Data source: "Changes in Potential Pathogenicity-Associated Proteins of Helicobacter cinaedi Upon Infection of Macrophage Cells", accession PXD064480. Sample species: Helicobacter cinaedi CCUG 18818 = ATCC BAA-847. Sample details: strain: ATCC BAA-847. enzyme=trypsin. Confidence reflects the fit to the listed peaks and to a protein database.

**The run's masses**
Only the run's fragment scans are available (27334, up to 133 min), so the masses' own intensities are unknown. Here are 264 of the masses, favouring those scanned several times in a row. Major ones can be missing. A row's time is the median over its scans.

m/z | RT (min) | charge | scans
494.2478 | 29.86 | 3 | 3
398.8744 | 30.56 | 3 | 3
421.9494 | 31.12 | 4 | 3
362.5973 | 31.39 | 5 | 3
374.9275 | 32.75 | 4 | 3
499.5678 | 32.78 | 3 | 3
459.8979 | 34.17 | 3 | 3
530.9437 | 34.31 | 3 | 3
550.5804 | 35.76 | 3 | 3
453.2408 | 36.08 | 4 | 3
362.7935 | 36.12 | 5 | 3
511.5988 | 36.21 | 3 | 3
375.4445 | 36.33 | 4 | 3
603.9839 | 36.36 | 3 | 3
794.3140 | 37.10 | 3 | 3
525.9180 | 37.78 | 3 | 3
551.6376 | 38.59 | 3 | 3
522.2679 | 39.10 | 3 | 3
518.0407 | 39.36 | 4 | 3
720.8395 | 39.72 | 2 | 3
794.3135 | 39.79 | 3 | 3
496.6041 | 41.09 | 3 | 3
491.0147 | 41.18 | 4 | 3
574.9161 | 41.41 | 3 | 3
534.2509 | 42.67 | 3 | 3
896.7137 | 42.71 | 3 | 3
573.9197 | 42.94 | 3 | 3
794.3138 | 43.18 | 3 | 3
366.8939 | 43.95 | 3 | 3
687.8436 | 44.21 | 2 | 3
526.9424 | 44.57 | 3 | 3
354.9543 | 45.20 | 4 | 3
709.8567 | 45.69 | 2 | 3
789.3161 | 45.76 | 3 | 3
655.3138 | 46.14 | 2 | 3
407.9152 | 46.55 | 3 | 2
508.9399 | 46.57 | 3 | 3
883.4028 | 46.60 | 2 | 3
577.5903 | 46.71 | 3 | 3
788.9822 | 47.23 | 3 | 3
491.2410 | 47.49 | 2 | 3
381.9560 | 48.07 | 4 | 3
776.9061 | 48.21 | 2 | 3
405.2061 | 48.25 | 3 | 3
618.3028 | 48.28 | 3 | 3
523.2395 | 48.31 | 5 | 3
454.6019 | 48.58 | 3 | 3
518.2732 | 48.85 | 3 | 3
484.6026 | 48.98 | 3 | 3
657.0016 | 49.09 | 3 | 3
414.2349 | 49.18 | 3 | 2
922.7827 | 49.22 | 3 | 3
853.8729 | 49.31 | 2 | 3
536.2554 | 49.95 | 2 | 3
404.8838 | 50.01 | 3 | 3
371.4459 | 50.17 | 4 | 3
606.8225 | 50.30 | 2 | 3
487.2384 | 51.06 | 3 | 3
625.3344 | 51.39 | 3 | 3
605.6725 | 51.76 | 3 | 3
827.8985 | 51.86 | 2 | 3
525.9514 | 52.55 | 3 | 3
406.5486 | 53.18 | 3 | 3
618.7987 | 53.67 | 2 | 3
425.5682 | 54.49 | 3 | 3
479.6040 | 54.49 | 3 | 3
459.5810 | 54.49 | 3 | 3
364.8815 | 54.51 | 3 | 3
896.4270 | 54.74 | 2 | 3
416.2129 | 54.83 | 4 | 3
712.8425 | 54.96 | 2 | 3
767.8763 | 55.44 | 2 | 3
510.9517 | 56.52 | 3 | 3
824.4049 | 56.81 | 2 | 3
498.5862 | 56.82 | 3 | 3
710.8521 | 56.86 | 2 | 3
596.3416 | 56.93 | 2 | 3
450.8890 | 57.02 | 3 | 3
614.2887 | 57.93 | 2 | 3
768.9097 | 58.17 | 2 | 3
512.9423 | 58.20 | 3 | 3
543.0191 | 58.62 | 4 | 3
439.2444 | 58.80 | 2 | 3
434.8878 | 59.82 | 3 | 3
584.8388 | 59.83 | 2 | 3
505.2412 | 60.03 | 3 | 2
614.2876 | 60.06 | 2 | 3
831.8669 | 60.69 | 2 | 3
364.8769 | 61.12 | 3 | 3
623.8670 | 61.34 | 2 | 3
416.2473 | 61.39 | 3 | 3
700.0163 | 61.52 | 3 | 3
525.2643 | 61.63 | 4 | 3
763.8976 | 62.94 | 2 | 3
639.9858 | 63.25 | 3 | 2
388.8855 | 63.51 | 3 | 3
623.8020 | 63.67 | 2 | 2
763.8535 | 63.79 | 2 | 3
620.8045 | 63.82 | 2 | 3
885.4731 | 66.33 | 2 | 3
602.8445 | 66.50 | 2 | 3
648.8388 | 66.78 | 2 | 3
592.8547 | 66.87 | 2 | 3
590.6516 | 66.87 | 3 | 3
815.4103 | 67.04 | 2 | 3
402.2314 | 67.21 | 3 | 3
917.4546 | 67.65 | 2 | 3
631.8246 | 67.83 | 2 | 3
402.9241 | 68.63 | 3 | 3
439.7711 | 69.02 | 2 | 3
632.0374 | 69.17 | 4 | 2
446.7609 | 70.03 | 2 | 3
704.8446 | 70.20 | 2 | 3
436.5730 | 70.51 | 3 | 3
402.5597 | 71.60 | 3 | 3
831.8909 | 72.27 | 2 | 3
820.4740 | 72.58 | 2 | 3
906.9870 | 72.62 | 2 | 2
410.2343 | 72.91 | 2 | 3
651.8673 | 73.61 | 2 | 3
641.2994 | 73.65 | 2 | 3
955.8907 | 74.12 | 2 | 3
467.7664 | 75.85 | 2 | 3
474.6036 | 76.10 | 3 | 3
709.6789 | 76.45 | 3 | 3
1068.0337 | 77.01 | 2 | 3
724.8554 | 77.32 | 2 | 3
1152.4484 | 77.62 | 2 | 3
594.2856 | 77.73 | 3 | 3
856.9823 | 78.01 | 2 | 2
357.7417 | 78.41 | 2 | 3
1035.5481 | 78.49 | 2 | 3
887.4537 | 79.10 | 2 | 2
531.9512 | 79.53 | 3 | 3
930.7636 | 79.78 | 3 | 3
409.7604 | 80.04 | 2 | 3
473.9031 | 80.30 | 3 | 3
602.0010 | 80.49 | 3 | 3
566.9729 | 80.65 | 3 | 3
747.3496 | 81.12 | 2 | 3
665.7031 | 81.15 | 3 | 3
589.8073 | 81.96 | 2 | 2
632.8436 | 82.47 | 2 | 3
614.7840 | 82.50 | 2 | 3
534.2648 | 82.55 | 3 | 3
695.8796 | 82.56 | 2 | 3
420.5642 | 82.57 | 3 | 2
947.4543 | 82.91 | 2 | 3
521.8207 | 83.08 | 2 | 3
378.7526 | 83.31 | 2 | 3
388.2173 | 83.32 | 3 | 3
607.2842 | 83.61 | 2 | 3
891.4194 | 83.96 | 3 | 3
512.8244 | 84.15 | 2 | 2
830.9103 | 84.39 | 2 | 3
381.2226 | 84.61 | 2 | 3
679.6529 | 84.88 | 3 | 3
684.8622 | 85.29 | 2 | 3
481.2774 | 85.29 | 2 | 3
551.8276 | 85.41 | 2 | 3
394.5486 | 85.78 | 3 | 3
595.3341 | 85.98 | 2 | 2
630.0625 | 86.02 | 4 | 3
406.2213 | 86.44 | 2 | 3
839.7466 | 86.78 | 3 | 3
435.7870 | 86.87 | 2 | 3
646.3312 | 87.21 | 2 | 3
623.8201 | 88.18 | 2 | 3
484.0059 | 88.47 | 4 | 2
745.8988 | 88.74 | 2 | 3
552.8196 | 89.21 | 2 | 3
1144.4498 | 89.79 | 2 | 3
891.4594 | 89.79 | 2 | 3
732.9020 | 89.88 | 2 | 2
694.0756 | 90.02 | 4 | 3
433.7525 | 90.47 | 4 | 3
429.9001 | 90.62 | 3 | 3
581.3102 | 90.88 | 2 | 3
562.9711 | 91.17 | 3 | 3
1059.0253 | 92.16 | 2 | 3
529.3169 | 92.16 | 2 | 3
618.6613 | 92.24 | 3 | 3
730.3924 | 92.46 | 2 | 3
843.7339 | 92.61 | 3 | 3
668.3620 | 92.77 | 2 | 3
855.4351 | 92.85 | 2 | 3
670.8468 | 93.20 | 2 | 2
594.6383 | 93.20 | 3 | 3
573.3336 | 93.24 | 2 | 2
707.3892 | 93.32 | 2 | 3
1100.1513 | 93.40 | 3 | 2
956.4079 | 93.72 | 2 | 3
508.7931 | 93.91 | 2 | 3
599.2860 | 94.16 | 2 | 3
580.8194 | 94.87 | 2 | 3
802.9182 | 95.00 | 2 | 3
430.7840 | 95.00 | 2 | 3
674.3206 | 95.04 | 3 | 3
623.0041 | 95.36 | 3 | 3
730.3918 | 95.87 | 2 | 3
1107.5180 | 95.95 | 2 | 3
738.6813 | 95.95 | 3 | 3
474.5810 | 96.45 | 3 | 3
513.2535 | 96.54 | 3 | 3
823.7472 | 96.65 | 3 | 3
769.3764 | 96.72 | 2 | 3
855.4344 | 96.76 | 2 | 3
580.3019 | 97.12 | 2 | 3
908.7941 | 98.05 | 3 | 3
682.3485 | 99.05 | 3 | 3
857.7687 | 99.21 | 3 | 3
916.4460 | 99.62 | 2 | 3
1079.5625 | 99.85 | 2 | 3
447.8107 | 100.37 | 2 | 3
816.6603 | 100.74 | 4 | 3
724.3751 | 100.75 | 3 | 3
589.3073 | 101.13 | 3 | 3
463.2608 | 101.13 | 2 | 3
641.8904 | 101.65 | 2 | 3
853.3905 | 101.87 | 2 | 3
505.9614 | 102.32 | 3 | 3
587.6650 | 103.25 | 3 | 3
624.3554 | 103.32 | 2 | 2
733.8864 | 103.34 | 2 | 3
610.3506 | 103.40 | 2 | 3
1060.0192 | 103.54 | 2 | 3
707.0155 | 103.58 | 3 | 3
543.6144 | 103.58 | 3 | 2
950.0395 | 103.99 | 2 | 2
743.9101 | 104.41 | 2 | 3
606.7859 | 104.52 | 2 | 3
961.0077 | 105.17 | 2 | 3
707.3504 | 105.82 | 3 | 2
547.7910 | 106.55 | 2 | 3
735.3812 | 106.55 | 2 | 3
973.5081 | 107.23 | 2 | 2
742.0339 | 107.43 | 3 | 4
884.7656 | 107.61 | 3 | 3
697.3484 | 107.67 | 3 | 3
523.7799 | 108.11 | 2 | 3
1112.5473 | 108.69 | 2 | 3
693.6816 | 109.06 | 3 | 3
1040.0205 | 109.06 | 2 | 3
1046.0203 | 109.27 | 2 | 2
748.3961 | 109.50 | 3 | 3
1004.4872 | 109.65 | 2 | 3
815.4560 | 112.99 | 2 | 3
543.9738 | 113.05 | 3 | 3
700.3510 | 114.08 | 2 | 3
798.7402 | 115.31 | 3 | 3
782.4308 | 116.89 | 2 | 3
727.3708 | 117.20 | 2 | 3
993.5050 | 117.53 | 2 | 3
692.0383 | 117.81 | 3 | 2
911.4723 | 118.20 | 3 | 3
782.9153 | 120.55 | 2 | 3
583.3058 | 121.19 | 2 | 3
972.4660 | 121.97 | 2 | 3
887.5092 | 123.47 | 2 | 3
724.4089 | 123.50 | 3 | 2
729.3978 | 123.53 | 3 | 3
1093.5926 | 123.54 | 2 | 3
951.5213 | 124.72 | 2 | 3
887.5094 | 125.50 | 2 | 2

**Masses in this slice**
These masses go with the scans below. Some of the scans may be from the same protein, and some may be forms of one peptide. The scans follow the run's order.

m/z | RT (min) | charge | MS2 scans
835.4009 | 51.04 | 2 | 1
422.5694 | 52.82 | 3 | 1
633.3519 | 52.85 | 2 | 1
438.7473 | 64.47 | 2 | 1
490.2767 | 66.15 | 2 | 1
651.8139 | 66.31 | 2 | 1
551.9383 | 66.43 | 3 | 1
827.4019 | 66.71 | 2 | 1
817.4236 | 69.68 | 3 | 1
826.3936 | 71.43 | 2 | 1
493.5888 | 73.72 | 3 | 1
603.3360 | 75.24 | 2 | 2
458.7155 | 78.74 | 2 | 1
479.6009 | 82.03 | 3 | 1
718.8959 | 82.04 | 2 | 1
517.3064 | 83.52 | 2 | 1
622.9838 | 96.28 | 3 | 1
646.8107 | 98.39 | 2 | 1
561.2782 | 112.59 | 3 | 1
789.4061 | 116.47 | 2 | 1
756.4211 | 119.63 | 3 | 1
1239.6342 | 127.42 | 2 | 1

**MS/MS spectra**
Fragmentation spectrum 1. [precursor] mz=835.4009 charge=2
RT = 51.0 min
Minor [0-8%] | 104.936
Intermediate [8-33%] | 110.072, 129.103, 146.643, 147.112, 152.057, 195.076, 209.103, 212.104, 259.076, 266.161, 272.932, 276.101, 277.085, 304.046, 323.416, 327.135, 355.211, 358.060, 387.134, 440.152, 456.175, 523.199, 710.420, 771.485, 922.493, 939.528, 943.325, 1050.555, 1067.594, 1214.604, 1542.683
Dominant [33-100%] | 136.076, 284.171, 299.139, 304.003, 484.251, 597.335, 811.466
Shortlist:
  YYEM[+15.9949]QQTIIEAHK: 99%
From: Phosphate transporter (HCBAA847_1066, A0AAI8MMF2)
Annotation:
299.139: a2
136.076: imm Y
284.171: y2
484.251: y4
811.466: y7
597.335: y5
327.135: b2
355.211: y3
710.420: y6
110.072: imm H
1050.555: y9-NH3
209.103: int. AH
922.493: y8-NH3
939.528: y8
456.175: b3
266.161: y2-H2O
259.076: int. EM[+15.9949]-H2O
147.112: y1
277.085: int. EM[+15.9949]
1067.594: y9
129.103: y1-H2O
1214.604: y10
276.101: int. M[+15.9949]Q

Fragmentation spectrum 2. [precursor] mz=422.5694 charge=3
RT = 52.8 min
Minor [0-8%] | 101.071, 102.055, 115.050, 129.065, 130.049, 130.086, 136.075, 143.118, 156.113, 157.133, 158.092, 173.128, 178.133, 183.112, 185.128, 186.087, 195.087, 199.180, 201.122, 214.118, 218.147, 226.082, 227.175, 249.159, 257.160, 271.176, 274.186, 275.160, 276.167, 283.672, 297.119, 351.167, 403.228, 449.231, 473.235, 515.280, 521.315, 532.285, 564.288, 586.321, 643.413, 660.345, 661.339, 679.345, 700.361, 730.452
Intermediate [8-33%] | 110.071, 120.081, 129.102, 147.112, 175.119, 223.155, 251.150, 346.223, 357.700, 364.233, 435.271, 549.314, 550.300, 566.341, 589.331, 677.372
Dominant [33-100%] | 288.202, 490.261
Shortlist:
  HLIANQVSDLR: 99%
From: histidine kinase (HCBAA847_1129, A0AAI8QG76)
Annotation:
288.202: y2
490.261: y4
251.150: b2
364.233: b3
175.119: y1
435.271: b4
110.071: imm H
346.223: b3-H2O
589.331: y5
223.155: a2
549.314: b5
677.372: b6
271.176: y2-NH3
660.345: b6-NH3
275.160: b5²⁺
403.228: y3
101.071: imm Q
158.092: y1-NH3
157.133: int. IA-CO
186.087: int. AN
532.285: b5-NH3
700.361: y6-NH3
199.180: int. LI-CO
473.235: y4-NH3
185.128: int. IA
227.175: int. LI
521.315: a5

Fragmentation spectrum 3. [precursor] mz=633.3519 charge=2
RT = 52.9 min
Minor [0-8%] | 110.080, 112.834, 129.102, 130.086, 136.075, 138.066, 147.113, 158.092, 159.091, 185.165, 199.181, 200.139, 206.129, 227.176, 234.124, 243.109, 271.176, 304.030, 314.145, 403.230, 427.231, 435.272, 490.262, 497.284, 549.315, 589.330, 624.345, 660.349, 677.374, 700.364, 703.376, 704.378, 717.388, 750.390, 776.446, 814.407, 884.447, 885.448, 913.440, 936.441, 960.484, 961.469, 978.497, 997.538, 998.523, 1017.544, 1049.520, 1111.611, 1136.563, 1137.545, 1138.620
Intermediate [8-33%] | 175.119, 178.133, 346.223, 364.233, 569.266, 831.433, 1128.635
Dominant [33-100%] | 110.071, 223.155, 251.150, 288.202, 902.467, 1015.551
Same neutral mass as scan 2, in a different charge state and at about the same time. Shared peaks include that scan's b4, b5, b6, y1, y2, y3, y4 and y5.
Shortlist:
  HLIANQVSDLR: 99%
From: histidine kinase (HCBAA847_1129, A0AAI8QG76)
Annotation:
1015.551: y9
251.150: b2
223.155: a2
288.202: y2
110.071: imm H
902.467: y8
346.223: b3-H2O
1128.635: y10
831.433: y7
175.119: y1
364.233: b3
978.497: b9
589.330: y5
717.388: y6
998.523: y9-NH3
435.272: b4
490.262: y4
199.181: int. LI-CO
677.374: b6
314.145: int. ANQ
624.345: prec-H2O²⁺
997.538: y9-H2O
271.176: y2-NH3
427.231: int. IANQ
549.315: b5
885.448: y8-NH3
243.109: int. NQ
403.230: y3
776.446: b7
700.364: y6-NH3
960.484: b9-H2O
961.469: b9-NH3
227.176: int. LI
814.407: y7-NH3
158.092: y1-NH3
660.349: b6-NH3
1111.611: y10-NH3

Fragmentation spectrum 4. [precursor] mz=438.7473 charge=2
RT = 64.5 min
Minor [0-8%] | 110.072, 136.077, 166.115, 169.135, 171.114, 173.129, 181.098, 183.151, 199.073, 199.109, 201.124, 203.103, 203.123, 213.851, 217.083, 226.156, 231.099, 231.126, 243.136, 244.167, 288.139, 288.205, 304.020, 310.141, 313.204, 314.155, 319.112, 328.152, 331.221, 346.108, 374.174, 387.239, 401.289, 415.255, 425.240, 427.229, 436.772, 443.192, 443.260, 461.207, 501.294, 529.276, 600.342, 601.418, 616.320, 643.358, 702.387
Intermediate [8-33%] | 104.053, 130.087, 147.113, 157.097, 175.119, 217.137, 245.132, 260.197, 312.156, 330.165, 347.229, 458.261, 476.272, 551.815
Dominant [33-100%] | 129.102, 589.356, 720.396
Shortlist:
  GVMLESLK: 99%
From: Phosphate transporter (HCBAA847_1066, A0AAI8MMF2)
Annotation:
129.102: a2
720.396: y6
589.356: y5
217.137: int. ML-CO
347.229: y3
476.272: y4
104.053: imm M
147.113: y1
330.165: int. LES
245.132: int. ML
157.097: b2
312.156: int. LES-H2O
458.261: y4-H2O
260.197: y2
130.087: y1-NH3
461.207: int. MLES
374.174: int. MLE
173.129: int. SL-CO
243.136: int. LE
217.083: int. ES
201.124: int. SL
702.387: y6-H2O
199.073: int. ES-H2O
288.139: b3

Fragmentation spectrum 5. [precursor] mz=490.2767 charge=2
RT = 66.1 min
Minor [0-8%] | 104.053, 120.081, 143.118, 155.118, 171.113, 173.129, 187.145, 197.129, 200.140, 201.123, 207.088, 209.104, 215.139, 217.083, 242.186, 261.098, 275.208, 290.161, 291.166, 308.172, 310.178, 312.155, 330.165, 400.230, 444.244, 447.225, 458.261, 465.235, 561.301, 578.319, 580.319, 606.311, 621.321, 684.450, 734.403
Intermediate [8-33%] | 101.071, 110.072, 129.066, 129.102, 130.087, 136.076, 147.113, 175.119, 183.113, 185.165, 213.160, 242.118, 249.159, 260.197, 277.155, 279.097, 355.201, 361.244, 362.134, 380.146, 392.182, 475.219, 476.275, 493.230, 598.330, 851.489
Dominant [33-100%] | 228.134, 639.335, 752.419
Shortlist:
  GAVLYDTLK: 99%
From: histidine kinase (HCBAA847_1129, A0AAI8QG76)
Annotation:
639.335: y5
752.419: y6
228.134: b3
361.244: y3
185.165: int. VL-CO
129.102: y1-H2O
147.113: y1
380.146: int. YDT
476.275: y4
101.071: a2
136.076: imm Y
260.197: y2
362.134: int. YDT-H2O
493.230: int. LYDT
851.489: y7
129.066: b2
130.087: y1-NH3
249.159: int. LY-CO
279.097: int. YD
392.182: int. LYD
277.155: int. LY
213.160: int. VL
217.083: int. DT
312.155: int. DTL-H2O
187.145: int. TL-CO
734.403: y6-H2O
143.118: int. AV-CO
621.321: y5-H2O
215.139: int. TL
242.186: y2-H2O
200.140: a3
458.261: y4-H2O
171.113: int. AV
197.129: int. TL-H2O
330.165: int. DTL

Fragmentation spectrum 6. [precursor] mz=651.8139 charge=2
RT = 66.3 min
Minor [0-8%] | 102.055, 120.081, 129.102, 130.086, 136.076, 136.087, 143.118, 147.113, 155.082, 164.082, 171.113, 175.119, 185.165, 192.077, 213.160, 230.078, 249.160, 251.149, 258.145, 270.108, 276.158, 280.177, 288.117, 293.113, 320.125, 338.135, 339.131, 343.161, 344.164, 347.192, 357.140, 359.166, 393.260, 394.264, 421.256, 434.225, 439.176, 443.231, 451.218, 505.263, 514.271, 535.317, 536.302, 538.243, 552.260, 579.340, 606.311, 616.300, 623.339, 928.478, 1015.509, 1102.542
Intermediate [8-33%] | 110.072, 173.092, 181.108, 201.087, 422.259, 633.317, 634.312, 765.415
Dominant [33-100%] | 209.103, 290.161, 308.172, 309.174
Shortlist:
  AESSYIFASAEK: 99%
From: histidine kinase (HCBAA847_1129, A0AAI8QG76)
Annotation:
173.092: a2
201.087: b2
765.415: y7
434.225: y4
1102.542: y10
136.076: imm Y
505.263: y5
129.102: y1-H2O
120.081: imm F
928.478: y8
320.125: int. SSY-H2O
102.055: imm E
1015.509: y9
147.113: y1
347.192: y3
258.145: y2-H2O
288.117: b3
276.158: y2
130.086: y1-NH3
338.135: int. SSY
616.300: y11²⁺
357.140: b4-H2O
270.108: b3-H2O
451.218: int. SSYI

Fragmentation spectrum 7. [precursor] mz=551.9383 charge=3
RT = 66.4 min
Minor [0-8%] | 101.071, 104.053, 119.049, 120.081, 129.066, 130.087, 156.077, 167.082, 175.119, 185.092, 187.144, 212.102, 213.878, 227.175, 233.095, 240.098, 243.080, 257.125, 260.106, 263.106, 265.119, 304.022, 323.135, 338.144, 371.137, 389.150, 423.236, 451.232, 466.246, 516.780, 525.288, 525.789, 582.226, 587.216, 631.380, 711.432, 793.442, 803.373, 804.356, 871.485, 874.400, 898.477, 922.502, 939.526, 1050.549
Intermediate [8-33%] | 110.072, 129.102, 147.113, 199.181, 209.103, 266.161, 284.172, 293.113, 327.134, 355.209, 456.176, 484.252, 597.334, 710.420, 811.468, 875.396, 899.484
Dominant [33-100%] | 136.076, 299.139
Compared with scan 1, this peptide measures about 15.99 Da lighter. The peaks in common include that scan's y1, y2, y3, y4, y5, y6, y7 and y8.
Shortlist:
  YYEMQQTIIEAHK: 99%
From: Phosphate transporter (HCBAA847_1066, A0AAI8MMF2)
Annotation:
136.076: imm Y
299.139: a2
597.334: y5
199.181: int. II-CO
284.172: y2
456.176: b3
811.468: y7
484.252: y4
710.420: y6
110.072: imm H
327.134: b2
355.209: y3
266.161: y2-H2O
129.102: y1-H2O
293.113: int. YE
147.113: y1
209.103: int. AH
101.071: imm Q
265.119: int. YE-CO
922.502: y8-NH3
371.137: int. EMQ-H2O
260.106: int. MQ
939.526: y8
227.175: int. II
130.087: y1-NH3
466.246: y4-H2O
338.144: int. EAH
1050.549: y9-NH3
451.232: int. IEAH
587.216: b4
104.053: imm M
257.125: int. QQ
389.150: int. EMQ
525.789: y9-H2O²⁺ 13C
525.288: y9-H2O²⁺

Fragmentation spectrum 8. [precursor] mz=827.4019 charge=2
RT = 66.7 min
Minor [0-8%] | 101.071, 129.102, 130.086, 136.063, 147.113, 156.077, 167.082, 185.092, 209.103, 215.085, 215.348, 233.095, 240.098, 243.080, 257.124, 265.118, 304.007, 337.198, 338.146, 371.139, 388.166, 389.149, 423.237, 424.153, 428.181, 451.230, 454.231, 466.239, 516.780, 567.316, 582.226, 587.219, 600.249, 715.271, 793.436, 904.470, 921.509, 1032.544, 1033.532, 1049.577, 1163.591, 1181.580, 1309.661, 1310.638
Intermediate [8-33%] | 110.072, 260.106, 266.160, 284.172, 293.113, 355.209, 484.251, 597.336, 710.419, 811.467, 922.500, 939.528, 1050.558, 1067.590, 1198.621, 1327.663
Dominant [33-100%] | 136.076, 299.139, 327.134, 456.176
The same neutral mass as scan 7, at another charge and at about the same time. Recurring here: scan 7's y1, y2, y3, y4, y5, y6, y7 and y8.
Shortlist:
  YYEMQQTIIEAHK: 99%
From: Phosphate transporter (HCBAA847_1066, A0AAI8MMF2)
Annotation:
299.139: a2
136.076: imm Y
327.134: b2
456.176: b3
811.467: y7
597.336: y5
284.172: y2
484.251: y4
939.528: y8
1198.621: y10
355.209: y3
922.500: y8-NH3
1327.663: y11
1050.558: y9-NH3
293.113: int. YE
1067.590: y9
710.419: y6
266.160: y2-H2O
110.072: imm H
260.106: int. MQ
921.509: y8-H2O
371.139: int. EMQ-H2O
466.239: y4-H2O
1309.661: y11-H2O
209.103: int. AH
338.146: int. EAH
388.166: int. MQQ
147.113: y1
129.102: y1-H2O
265.118: int. YE-CO
451.230: int. IEAH
1310.638: y11-NH3
587.219: b4
389.149: int. EMQ
424.153: int. YEM
1049.577: y9-H2O
101.071: imm Q
130.086: y1-NH3
428.181: a3
257.124: int. QQ
337.198: y3-H2O
715.271: b5

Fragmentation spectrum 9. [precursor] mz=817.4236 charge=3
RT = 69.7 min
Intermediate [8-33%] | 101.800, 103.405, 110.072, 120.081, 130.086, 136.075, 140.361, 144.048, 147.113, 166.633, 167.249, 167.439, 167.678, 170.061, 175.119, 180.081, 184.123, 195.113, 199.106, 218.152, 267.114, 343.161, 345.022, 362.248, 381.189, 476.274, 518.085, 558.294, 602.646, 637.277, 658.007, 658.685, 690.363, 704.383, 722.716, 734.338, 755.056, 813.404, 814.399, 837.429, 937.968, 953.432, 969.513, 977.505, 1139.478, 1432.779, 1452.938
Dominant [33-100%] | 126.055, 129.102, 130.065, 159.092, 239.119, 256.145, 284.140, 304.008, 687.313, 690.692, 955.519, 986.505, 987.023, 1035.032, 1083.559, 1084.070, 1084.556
Shortlist: not identified

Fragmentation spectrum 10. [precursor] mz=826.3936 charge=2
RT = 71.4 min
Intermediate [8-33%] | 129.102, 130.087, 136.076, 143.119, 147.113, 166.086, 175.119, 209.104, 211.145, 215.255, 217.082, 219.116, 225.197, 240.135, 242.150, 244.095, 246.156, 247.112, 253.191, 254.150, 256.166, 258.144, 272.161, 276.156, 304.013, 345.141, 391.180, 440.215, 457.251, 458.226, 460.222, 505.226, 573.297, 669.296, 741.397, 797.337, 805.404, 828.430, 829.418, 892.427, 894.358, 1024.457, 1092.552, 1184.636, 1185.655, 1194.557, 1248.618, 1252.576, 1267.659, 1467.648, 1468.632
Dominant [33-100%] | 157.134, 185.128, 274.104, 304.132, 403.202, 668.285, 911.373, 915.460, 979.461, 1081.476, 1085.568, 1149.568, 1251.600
Shortlist:
  AISEGLGINEYNDEK: 99%
From: CobQ/CobB/MinD/ParA nucleotide binding domain protein (HCBAA847_2017, A0AAI8MPD9)
Annotation:
1081.476: y9
157.134: a2
911.373: y7
274.104: int. SEG
1251.600: y11
185.128: b2
668.285: y5
505.226: y4
129.102: y1-H2O
276.156: y2
254.150: b3-H2O
440.215: b5-H2O
1194.557: y10
147.113: y1
797.337: y6
1024.457: y8
272.161: b3
458.226: b5
136.076: imm Y
391.180: y3
130.087: y1-NH3
1467.648: y13
894.358: y7-NH3
258.144: y2-H2O
Probable co-eluting peptide: VGVM[+15.9949]VGISSGANVAM[+15.9949]AR [z=2] - y1 175.119, y2 246.156, b3 256.166, b4 403.202, y8 805.404, y9 892.427, y10 979.461, y11 1092.552, y12 1149.568

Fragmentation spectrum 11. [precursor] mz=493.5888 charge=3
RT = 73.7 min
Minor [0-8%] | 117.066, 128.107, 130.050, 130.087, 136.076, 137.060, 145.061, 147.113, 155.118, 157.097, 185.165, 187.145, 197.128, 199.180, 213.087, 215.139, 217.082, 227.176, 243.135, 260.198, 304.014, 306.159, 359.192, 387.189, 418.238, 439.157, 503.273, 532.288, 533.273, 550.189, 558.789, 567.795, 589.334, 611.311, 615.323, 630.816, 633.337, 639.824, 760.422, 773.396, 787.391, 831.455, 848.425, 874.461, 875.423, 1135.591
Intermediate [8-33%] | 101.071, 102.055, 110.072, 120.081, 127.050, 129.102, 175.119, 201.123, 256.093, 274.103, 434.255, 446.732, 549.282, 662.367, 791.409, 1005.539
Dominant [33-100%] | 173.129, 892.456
Shortlist:
  TVGSEITELDKMR: 99%
From: Phosphate transporter (HCBAA847_1066, A0AAI8MMF2)
Annotation:
173.129: a2
892.456: y7
256.093: int. GSE-H2O
791.409: y6
129.102: int. VG-CO
434.255: y3
662.367: y5
201.123: b2
274.103: int. GSE
175.119: y1
1005.539: y8
549.282: y4
102.055: imm E
127.050: int. GS-H2O
446.732: y7²⁺
639.824: y11²⁺
215.139: int. IT
145.061: int. GS
197.128: int. IT-H2O
503.273: y8²⁺
217.082: int. SE
630.816: y11-H2O²⁺
187.145: int. IT-CO
306.159: y2
875.423: y7-NH3
243.135: int. EI
558.789: y9-H2O²⁺
567.795: y9²⁺
773.396: y6-H2O
611.311: y10²⁺
157.097: int. VG
387.189: int. GSEI
117.066: int. GS-CO

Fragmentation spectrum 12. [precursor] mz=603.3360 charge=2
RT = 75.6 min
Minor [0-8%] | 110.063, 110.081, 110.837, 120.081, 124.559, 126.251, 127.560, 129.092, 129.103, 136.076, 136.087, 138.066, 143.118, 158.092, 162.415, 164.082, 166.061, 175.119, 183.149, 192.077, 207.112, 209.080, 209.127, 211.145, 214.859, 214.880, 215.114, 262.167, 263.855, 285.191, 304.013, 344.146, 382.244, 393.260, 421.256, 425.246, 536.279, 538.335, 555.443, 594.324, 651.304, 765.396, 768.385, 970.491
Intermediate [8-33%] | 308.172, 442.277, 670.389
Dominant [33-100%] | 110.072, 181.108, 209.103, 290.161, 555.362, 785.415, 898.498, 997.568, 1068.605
Shortlist: unidentified

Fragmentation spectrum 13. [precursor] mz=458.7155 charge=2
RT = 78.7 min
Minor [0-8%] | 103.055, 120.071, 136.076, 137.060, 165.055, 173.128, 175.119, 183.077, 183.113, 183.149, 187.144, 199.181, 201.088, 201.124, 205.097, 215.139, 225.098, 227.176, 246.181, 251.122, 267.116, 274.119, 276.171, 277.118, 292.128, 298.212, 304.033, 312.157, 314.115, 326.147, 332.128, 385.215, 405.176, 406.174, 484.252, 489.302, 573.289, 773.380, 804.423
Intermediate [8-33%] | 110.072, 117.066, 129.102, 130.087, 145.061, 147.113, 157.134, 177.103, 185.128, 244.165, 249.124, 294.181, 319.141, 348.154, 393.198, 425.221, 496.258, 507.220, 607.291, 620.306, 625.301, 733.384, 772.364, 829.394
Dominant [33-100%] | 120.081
Shortlist:
  SGFEAMFK: 99%
From: CobQ/CobB/MinD/ParA nucleotide binding domain protein (HCBAA847_2017, A0AAI8MPD9)
Annotation:
120.081: imm F
294.181: y2
129.102: y1-H2O
625.301: y5
496.258: y4
147.113: y1
829.394: y7
117.066: a2
177.103: int. GF-CO
772.364: y6
348.154: int. FEA
130.087: y1-NH3
607.291: y5-H2O
145.061: b2
249.124: int. FE-CO
425.221: y3
332.128: int. EAM
277.118: int. FE
201.088: int. EA
205.097: int. GF
276.171: y2-H2O
292.128: b3
405.176: int. GFEA
274.119: b3-H2O
314.115: int. EAM-H2O
183.077: int. EA-H2O

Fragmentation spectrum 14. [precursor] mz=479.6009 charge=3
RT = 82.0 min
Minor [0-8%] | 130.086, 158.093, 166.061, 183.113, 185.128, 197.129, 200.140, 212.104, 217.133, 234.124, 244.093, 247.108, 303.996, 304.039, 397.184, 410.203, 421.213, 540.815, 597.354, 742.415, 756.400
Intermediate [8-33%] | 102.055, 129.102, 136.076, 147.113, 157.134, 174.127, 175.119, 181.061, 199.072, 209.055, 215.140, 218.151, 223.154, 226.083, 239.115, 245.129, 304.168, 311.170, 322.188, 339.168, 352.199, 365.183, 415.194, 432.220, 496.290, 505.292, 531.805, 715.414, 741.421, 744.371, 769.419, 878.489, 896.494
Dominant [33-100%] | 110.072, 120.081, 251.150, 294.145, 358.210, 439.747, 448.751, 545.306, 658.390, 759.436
Shortlist:
  ENLALHTLLQER: 99%
From: histidine kinase (HCBAA847_1129, A0AAI8QG76)
Annotation:
759.436: y6
439.747: y7-H2O²⁺
110.072: imm H
545.306: y4
448.751: y7²⁺
251.150: int. LH
658.390: y5
432.220: y3
175.119: y1
215.140: int. TL
896.494: y7
226.083: b2-H2O
223.154: int. LH-CO
339.168: b3-H2O
496.290: y8-H2O²⁺
239.115: int. HT
531.805: y9-H2O²⁺
322.188: int. ALH
157.134: int. LA-CO
102.055: a1
505.292: y8²⁺
352.199: int. LHT
741.421: y6-H2O
415.194: y3-NH3
878.489: y7-H2O
158.093: y1-NH3
244.093: b2
540.815: y9²⁺
197.129: int. TL-H2O
185.128: int. LA
742.415: y6-NH3
597.354: y10²⁺
410.203: b4-H2O

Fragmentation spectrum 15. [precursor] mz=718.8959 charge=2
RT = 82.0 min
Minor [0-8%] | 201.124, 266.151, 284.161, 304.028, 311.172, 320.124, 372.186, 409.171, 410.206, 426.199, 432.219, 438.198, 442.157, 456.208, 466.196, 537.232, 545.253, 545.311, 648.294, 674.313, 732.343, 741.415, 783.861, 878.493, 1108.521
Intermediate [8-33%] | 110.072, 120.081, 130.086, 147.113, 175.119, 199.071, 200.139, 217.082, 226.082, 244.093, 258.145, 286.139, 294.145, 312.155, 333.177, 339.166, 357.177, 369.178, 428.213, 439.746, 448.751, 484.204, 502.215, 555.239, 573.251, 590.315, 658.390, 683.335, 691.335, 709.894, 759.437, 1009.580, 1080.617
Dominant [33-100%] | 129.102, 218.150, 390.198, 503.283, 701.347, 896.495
Same neutral mass as scan 14, in a different charge state and at about the same time. Recurring here: that scan's b2, y1, y3, y5, y6, y7 and y7²⁺.
Shortlist:
  ENLALHTLLQER: 99%
From: histidine kinase (HCBAA847_1129, A0AAI8QG76)
Annotation:
896.495: y7
759.437: y6
244.093: b2
357.177: b3
1009.580: y8
1080.617: y9
110.072: imm H
339.166: b3-H2O
658.390: y5
226.082: b2-H2O
439.746: y7-H2O²⁺
175.119: y1
428.213: b4
709.894: prec-H2O²⁺
448.751: y7²⁺
410.206: b4-H2O
878.493: y7-H2O
432.219: y3

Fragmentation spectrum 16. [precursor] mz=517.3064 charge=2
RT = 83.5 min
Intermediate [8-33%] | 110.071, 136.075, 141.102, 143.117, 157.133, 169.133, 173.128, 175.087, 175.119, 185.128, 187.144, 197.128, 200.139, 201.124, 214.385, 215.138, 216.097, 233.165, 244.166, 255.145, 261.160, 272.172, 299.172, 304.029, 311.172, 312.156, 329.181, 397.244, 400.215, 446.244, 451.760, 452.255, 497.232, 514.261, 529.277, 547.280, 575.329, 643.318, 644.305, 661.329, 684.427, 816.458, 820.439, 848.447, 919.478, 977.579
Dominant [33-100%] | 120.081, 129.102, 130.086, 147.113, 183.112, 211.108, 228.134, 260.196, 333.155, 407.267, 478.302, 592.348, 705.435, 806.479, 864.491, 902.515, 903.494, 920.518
Shortlist:
  INTLNAFIK: 99%
From: histidine kinase (HCBAA847_1129, A0AAI8QG76)
Annotation:
806.479: y7
920.518: y8
592.348: y5
228.134: b2
903.494: y8-NH3
147.113: y1
120.081: imm F
705.435: y6
333.155: int. NAF
407.267: y3
260.196: y2
129.102: y1-H2O
902.515: y8-H2O
130.086: y1-NH3
211.108: b2-NH3
478.302: y4
311.172: b3-H2O
329.181: b3
200.139: a2
216.097: int. NT
451.760: y8-H2O²⁺
197.128: int. TL-H2O
187.144: int. TL-CO
299.172: int. LNA
215.138: int. TL
261.160: int. FI
312.156: b3-NH3
233.165: int. FI-CO
575.329: y5-NH3
452.255: y8-NH3²⁺

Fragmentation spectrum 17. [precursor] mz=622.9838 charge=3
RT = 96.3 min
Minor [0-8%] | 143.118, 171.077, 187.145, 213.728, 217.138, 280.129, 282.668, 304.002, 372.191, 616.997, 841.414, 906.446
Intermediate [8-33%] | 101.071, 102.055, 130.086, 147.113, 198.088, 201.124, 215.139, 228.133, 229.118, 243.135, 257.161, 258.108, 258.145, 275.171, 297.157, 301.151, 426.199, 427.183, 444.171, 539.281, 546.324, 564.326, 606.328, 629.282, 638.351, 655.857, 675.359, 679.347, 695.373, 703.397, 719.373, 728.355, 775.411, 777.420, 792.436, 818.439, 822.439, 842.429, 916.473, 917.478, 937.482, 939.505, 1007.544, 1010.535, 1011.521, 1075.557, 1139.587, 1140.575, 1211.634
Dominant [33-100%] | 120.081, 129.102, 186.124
Shortlist:
  GKDAQEVEAFLDRFNK: 99%
From: Phosphate transporter (HCBAA847_1066, A0AAI8MMF2)
Annotation:
129.102: y1-H2O
120.081: imm F
186.124: b2
792.436: y6
1010.535: y8
939.505: y7
1139.587: y9
679.347: y5
147.113: y1
130.086: y1-NH3
444.171: int. DAQE
102.055: imm E
629.282: b6
564.326: y4
101.071: imm Q
775.411: y6-NH3
728.355: b7
301.151: b3
282.668: y4²⁺
372.191: b4
841.414: y14²⁺

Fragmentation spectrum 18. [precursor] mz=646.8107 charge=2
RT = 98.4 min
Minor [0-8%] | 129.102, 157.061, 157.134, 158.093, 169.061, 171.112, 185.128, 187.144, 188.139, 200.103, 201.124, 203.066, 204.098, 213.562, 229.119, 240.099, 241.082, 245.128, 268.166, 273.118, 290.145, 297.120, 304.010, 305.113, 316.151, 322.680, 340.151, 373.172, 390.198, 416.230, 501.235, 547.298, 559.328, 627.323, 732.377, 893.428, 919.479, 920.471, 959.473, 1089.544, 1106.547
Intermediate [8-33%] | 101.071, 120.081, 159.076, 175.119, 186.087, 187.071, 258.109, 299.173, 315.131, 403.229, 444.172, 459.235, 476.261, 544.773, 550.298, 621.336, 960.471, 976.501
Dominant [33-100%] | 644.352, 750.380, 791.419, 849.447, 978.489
Shortlist:
  DAQEVEAFLDR: 99%
From: Phosphate transporter (HCBAA847_1066, A0AAI8MMF2)
Annotation:
750.380: y6
849.447: y7
978.489: y8
621.336: y5
175.119: y1
159.076: a2
101.071: imm Q
187.071: b2
550.298: y4
544.773: y9-H2O²⁺
444.172: b4
258.109: int. QE
315.131: b3
120.081: imm F
960.471: y8-H2O
403.229: y3
229.119: int. EV
201.124: int. EV-CO
290.145: y2
1106.547: y9
273.118: y2-NH3
169.061: b2-H2O
240.099: int. QE-H2O
297.120: b3-H2O
158.093: y1-NH3
200.103: int. AQ
Probable co-eluting peptide: SDIGQFPAPFGR [z=2] - b2 203.066, b3 316.151, b4 373.172, y4 476.261, y5 547.298, y6 644.352, y7 791.419, y8 919.479, y9 976.501

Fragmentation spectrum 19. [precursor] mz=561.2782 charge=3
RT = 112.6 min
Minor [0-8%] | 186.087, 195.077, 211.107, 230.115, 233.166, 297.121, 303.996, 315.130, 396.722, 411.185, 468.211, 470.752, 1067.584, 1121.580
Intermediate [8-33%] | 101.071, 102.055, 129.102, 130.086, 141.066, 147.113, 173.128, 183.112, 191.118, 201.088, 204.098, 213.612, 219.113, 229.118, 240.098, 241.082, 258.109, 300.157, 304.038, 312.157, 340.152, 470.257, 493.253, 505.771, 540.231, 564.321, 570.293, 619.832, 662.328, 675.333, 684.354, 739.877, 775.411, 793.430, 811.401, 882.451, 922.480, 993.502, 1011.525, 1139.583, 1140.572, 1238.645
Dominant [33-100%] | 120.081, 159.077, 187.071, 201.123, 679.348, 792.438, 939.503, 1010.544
Compared with scan 17, the neutral mass is about 185.12 Da lighter. Recurring here: that scan's y1, y4, y5, y6, y7, y8 and y9. Shifted by that mass: that scan's b4 to 187.071 (b2 here).
Shortlist:
  DAQEVEAFLDRFNK: 99%
From: Phosphate transporter (HCBAA847_1066, A0AAI8MMF2)
Annotation:
159.077: a2
792.438: y6
939.503: y7
120.081: imm F
1010.544: y8
187.071: b2
201.123: int. EV-CO
679.348: y5
229.118: int. EV
101.071: imm Q
1139.583: y9
570.293: y9²⁺
129.102: y1-H2O
147.113: y1
564.321: y4
505.771: y8²⁺
739.877: y12-NH3²⁺
300.157: int. VEA
258.109: int. QE
619.832: y10²⁺
240.098: int. QE-H2O
775.411: y6-NH3
470.257: y7²⁺
662.328: y5-NH3
191.118: int. AF-CO
102.055: imm E
684.354: y11²⁺
922.480: y7-NH3
219.113: int. AF
201.088: int. EA
130.086: y1-NH3
993.502: y8-NH3
675.333: y11-H2O²⁺
1238.645: y10
211.107: int. EV-H2O
230.115: int. QE-CO
315.130: b3
396.722: y6²⁺
297.121: b3-H2O
1121.580: y9-H2O

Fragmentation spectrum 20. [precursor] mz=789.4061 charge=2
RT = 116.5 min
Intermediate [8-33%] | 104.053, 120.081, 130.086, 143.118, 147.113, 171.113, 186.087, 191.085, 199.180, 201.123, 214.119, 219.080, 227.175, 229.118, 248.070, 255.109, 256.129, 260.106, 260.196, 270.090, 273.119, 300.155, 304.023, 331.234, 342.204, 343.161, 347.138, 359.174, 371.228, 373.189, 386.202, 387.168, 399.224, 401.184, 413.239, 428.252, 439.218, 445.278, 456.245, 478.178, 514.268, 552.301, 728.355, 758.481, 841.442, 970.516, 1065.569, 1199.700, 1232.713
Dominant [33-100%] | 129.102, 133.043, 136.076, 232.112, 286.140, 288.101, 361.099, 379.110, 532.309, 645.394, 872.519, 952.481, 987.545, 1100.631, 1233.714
Shortlist:
  MSC[+57.0215]VLDNLLSNAIK: 99%
From: histidine kinase (HCBAA847_1129, A0AAI8QG76)
Annotation:
1100.631: y10
361.099: b3-H2O
987.545: y9
532.309: y5
133.043: imm C(cam)
232.112: int. C[+57.0215]V-CO
379.110: b3
129.102: y1-H2O
645.394: y6
872.519: y8
147.113: y1
1199.700: y11
343.161: int. LDN
260.106: int. C[+57.0215]V
248.070: int. SC[+57.0215]
201.123: int. LS
371.228: y7-NH3²⁺
445.278: y4
347.138: int. SC[+57.0215]V
758.481: y7
273.119: int. SNA
219.080: b2
104.053: imm M
229.118: int. LD
456.245: int. LDNL
386.202: int. LSNA
186.087: int. NA
428.252: y4-NH3
191.085: a2
130.086: y1-NH3
260.196: y2
227.175: int. LL
255.109: int. SNA-H2O
199.180: int. LL-CO
331.234: y3
478.178: b4
373.189: int. C[+57.0215]VL
970.516: y9-NH3
Probable co-eluting peptide: VADLILPTAMIYEK [z=2] - b2 171.113, b3 286.140, b4 399.224, y3 439.218, y4 552.301, y8 952.481, y9 1065.569

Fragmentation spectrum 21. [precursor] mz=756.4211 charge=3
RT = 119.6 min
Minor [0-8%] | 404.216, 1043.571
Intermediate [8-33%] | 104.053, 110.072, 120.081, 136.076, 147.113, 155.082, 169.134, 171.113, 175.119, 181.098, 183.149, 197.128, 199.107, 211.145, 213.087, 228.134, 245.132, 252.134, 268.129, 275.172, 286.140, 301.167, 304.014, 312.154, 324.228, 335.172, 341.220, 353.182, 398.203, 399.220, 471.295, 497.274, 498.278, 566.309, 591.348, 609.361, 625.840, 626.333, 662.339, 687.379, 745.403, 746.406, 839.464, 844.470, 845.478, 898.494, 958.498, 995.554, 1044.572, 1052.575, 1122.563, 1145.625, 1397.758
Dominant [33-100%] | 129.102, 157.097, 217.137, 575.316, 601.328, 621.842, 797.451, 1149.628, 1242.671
Shortlist: no peptide assigned

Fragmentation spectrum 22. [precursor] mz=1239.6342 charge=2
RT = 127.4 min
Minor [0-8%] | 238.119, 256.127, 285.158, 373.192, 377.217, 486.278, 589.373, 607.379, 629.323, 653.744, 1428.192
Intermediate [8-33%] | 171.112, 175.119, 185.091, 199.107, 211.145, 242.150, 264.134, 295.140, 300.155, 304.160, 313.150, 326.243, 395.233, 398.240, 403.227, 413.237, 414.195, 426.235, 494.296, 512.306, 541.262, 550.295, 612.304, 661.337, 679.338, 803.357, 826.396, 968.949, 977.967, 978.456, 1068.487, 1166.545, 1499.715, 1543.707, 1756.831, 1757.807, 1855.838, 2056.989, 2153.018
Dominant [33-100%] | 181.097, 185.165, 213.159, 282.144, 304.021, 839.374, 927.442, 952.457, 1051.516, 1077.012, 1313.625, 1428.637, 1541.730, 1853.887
Shortlist:
  LVIPTTPSQLDFDVLC[+57.0215]EFVER: 99%
From: CobQ/CobB/MinD/ParA nucleotide binding domain protein (HCBAA847_2017, A0AAI8MPD9)
Annotation:
213.159: b2
282.144: int. PTT-H2O
1853.887: y15
1428.637: y11
1313.625: y10
185.165: a2
952.457: y7
1051.516: y8
927.442: y15²⁺
839.374: y6
181.097: int. PT-H2O
1541.730: y12
1077.012: y18²⁺
1166.545: y9
313.150: int. PSQ
550.295: y4
175.119: y1
541.262: int. PSQLD
968.949: y16-H2O²⁺
413.237: int. IPTT
199.107: int. PT
300.155: int. PTT
185.091: int. PS
171.112: int. PT-CO
426.235: int. PSQL
304.160: y2
679.338: y5
1756.831: y14
403.227: y3
295.140: int. PSQ-H2O
326.243: b3
2153.018: y18
977.967: y16²⁺
826.396: y13-H2O²⁺
242.150: int. QL
1068.487: y18-NH3²⁺
211.145: int. IP
414.195: int. TPSQ
661.337: y5-H2O
373.192: int. VLC[+57.0215]
607.379: b6-H2O

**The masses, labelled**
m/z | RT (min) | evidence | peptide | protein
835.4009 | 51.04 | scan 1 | YYEM[+15.9949]QQTIIEAHK | Phosphate transporter (A0AAI8MMF2)
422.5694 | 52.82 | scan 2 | HLIANQVSDLR | histidine kinase (A0AAI8QG76)
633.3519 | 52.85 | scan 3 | HLIANQVSDLR | histidine kinase (A0AAI8QG76)
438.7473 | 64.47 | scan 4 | GVMLESLK | Phosphate transporter (A0AAI8MMF2)
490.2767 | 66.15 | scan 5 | GAVLYDTLK | histidine kinase (A0AAI8QG76)
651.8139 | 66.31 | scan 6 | AESSYIFASAEK | histidine kinase (A0AAI8QG76)
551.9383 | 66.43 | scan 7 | YYEMQQTIIEAHK | Phosphate transporter (A0AAI8MMF2)
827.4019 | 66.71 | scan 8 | YYEMQQTIIEAHK | Phosphate transporter (A0AAI8MMF2)
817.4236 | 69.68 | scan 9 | not assigned | -
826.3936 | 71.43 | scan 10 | AISEGLGINEYNDEK | CobQ/CobB/MinD/ParA nucleotide binding domain protein (A0AAI8MPD9)
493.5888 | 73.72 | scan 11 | TVGSEITELDKMR | Phosphate transporter (A0AAI8MMF2)
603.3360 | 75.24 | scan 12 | not assigned | -
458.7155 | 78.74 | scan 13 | SGFEAMFK | CobQ/CobB/MinD/ParA nucleotide binding domain protein (A0AAI8MPD9)
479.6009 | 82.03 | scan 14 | ENLALHTLLQER | histidine kinase (A0AAI8QG76)
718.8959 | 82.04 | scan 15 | ENLALHTLLQER | histidine kinase (A0AAI8QG76)
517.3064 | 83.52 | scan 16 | INTLNAFIK | histidine kinase (A0AAI8QG76)
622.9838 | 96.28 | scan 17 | GKDAQEVEAFLDRFNK | Phosphate transporter (A0AAI8MMF2)
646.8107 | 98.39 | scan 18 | DAQEVEAFLDR | Phosphate transporter (A0AAI8MMF2)
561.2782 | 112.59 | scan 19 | DAQEVEAFLDRFNK | Phosphate transporter (A0AAI8MMF2)
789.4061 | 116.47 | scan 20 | MSC[+57.0215]VLDNLLSNAIK | histidine kinase (A0AAI8QG76)
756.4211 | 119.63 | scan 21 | not assigned | -
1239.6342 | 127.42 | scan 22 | LVIPTTPSQLDFDVLC[+57.0215]EFVER | CobQ/CobB/MinD/ParA nucleotide binding domain protein (A0AAI8MPD9)

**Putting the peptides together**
- Scans 1, 4, 7, 8, 11, 17, 18 and 19: 6 peptides of Phosphate transporter (HCBAA847_1066, A0AAI8MMF2). These scans cover residues 364-376, 422-450 and 457-464 of its 529 residues.
- Scans 2, 3, 5, 6, 14, 15, 16 and 20: 6 peptides of histidine kinase (HCBAA847_1129, A0AAI8QG76). These scans cover residues 37-47, 86-94, 193-201, 265-276 and 295-320 of its 404 residues.
- Scans 10, 13 and 22: 3 peptides of CobQ/CobB/MinD/ParA nucleotide binding domain protein (HCBAA847_2017, A0AAI8MPD9). These scans cover residues 108-128, 193-207 and 210-217 of its 230 residues.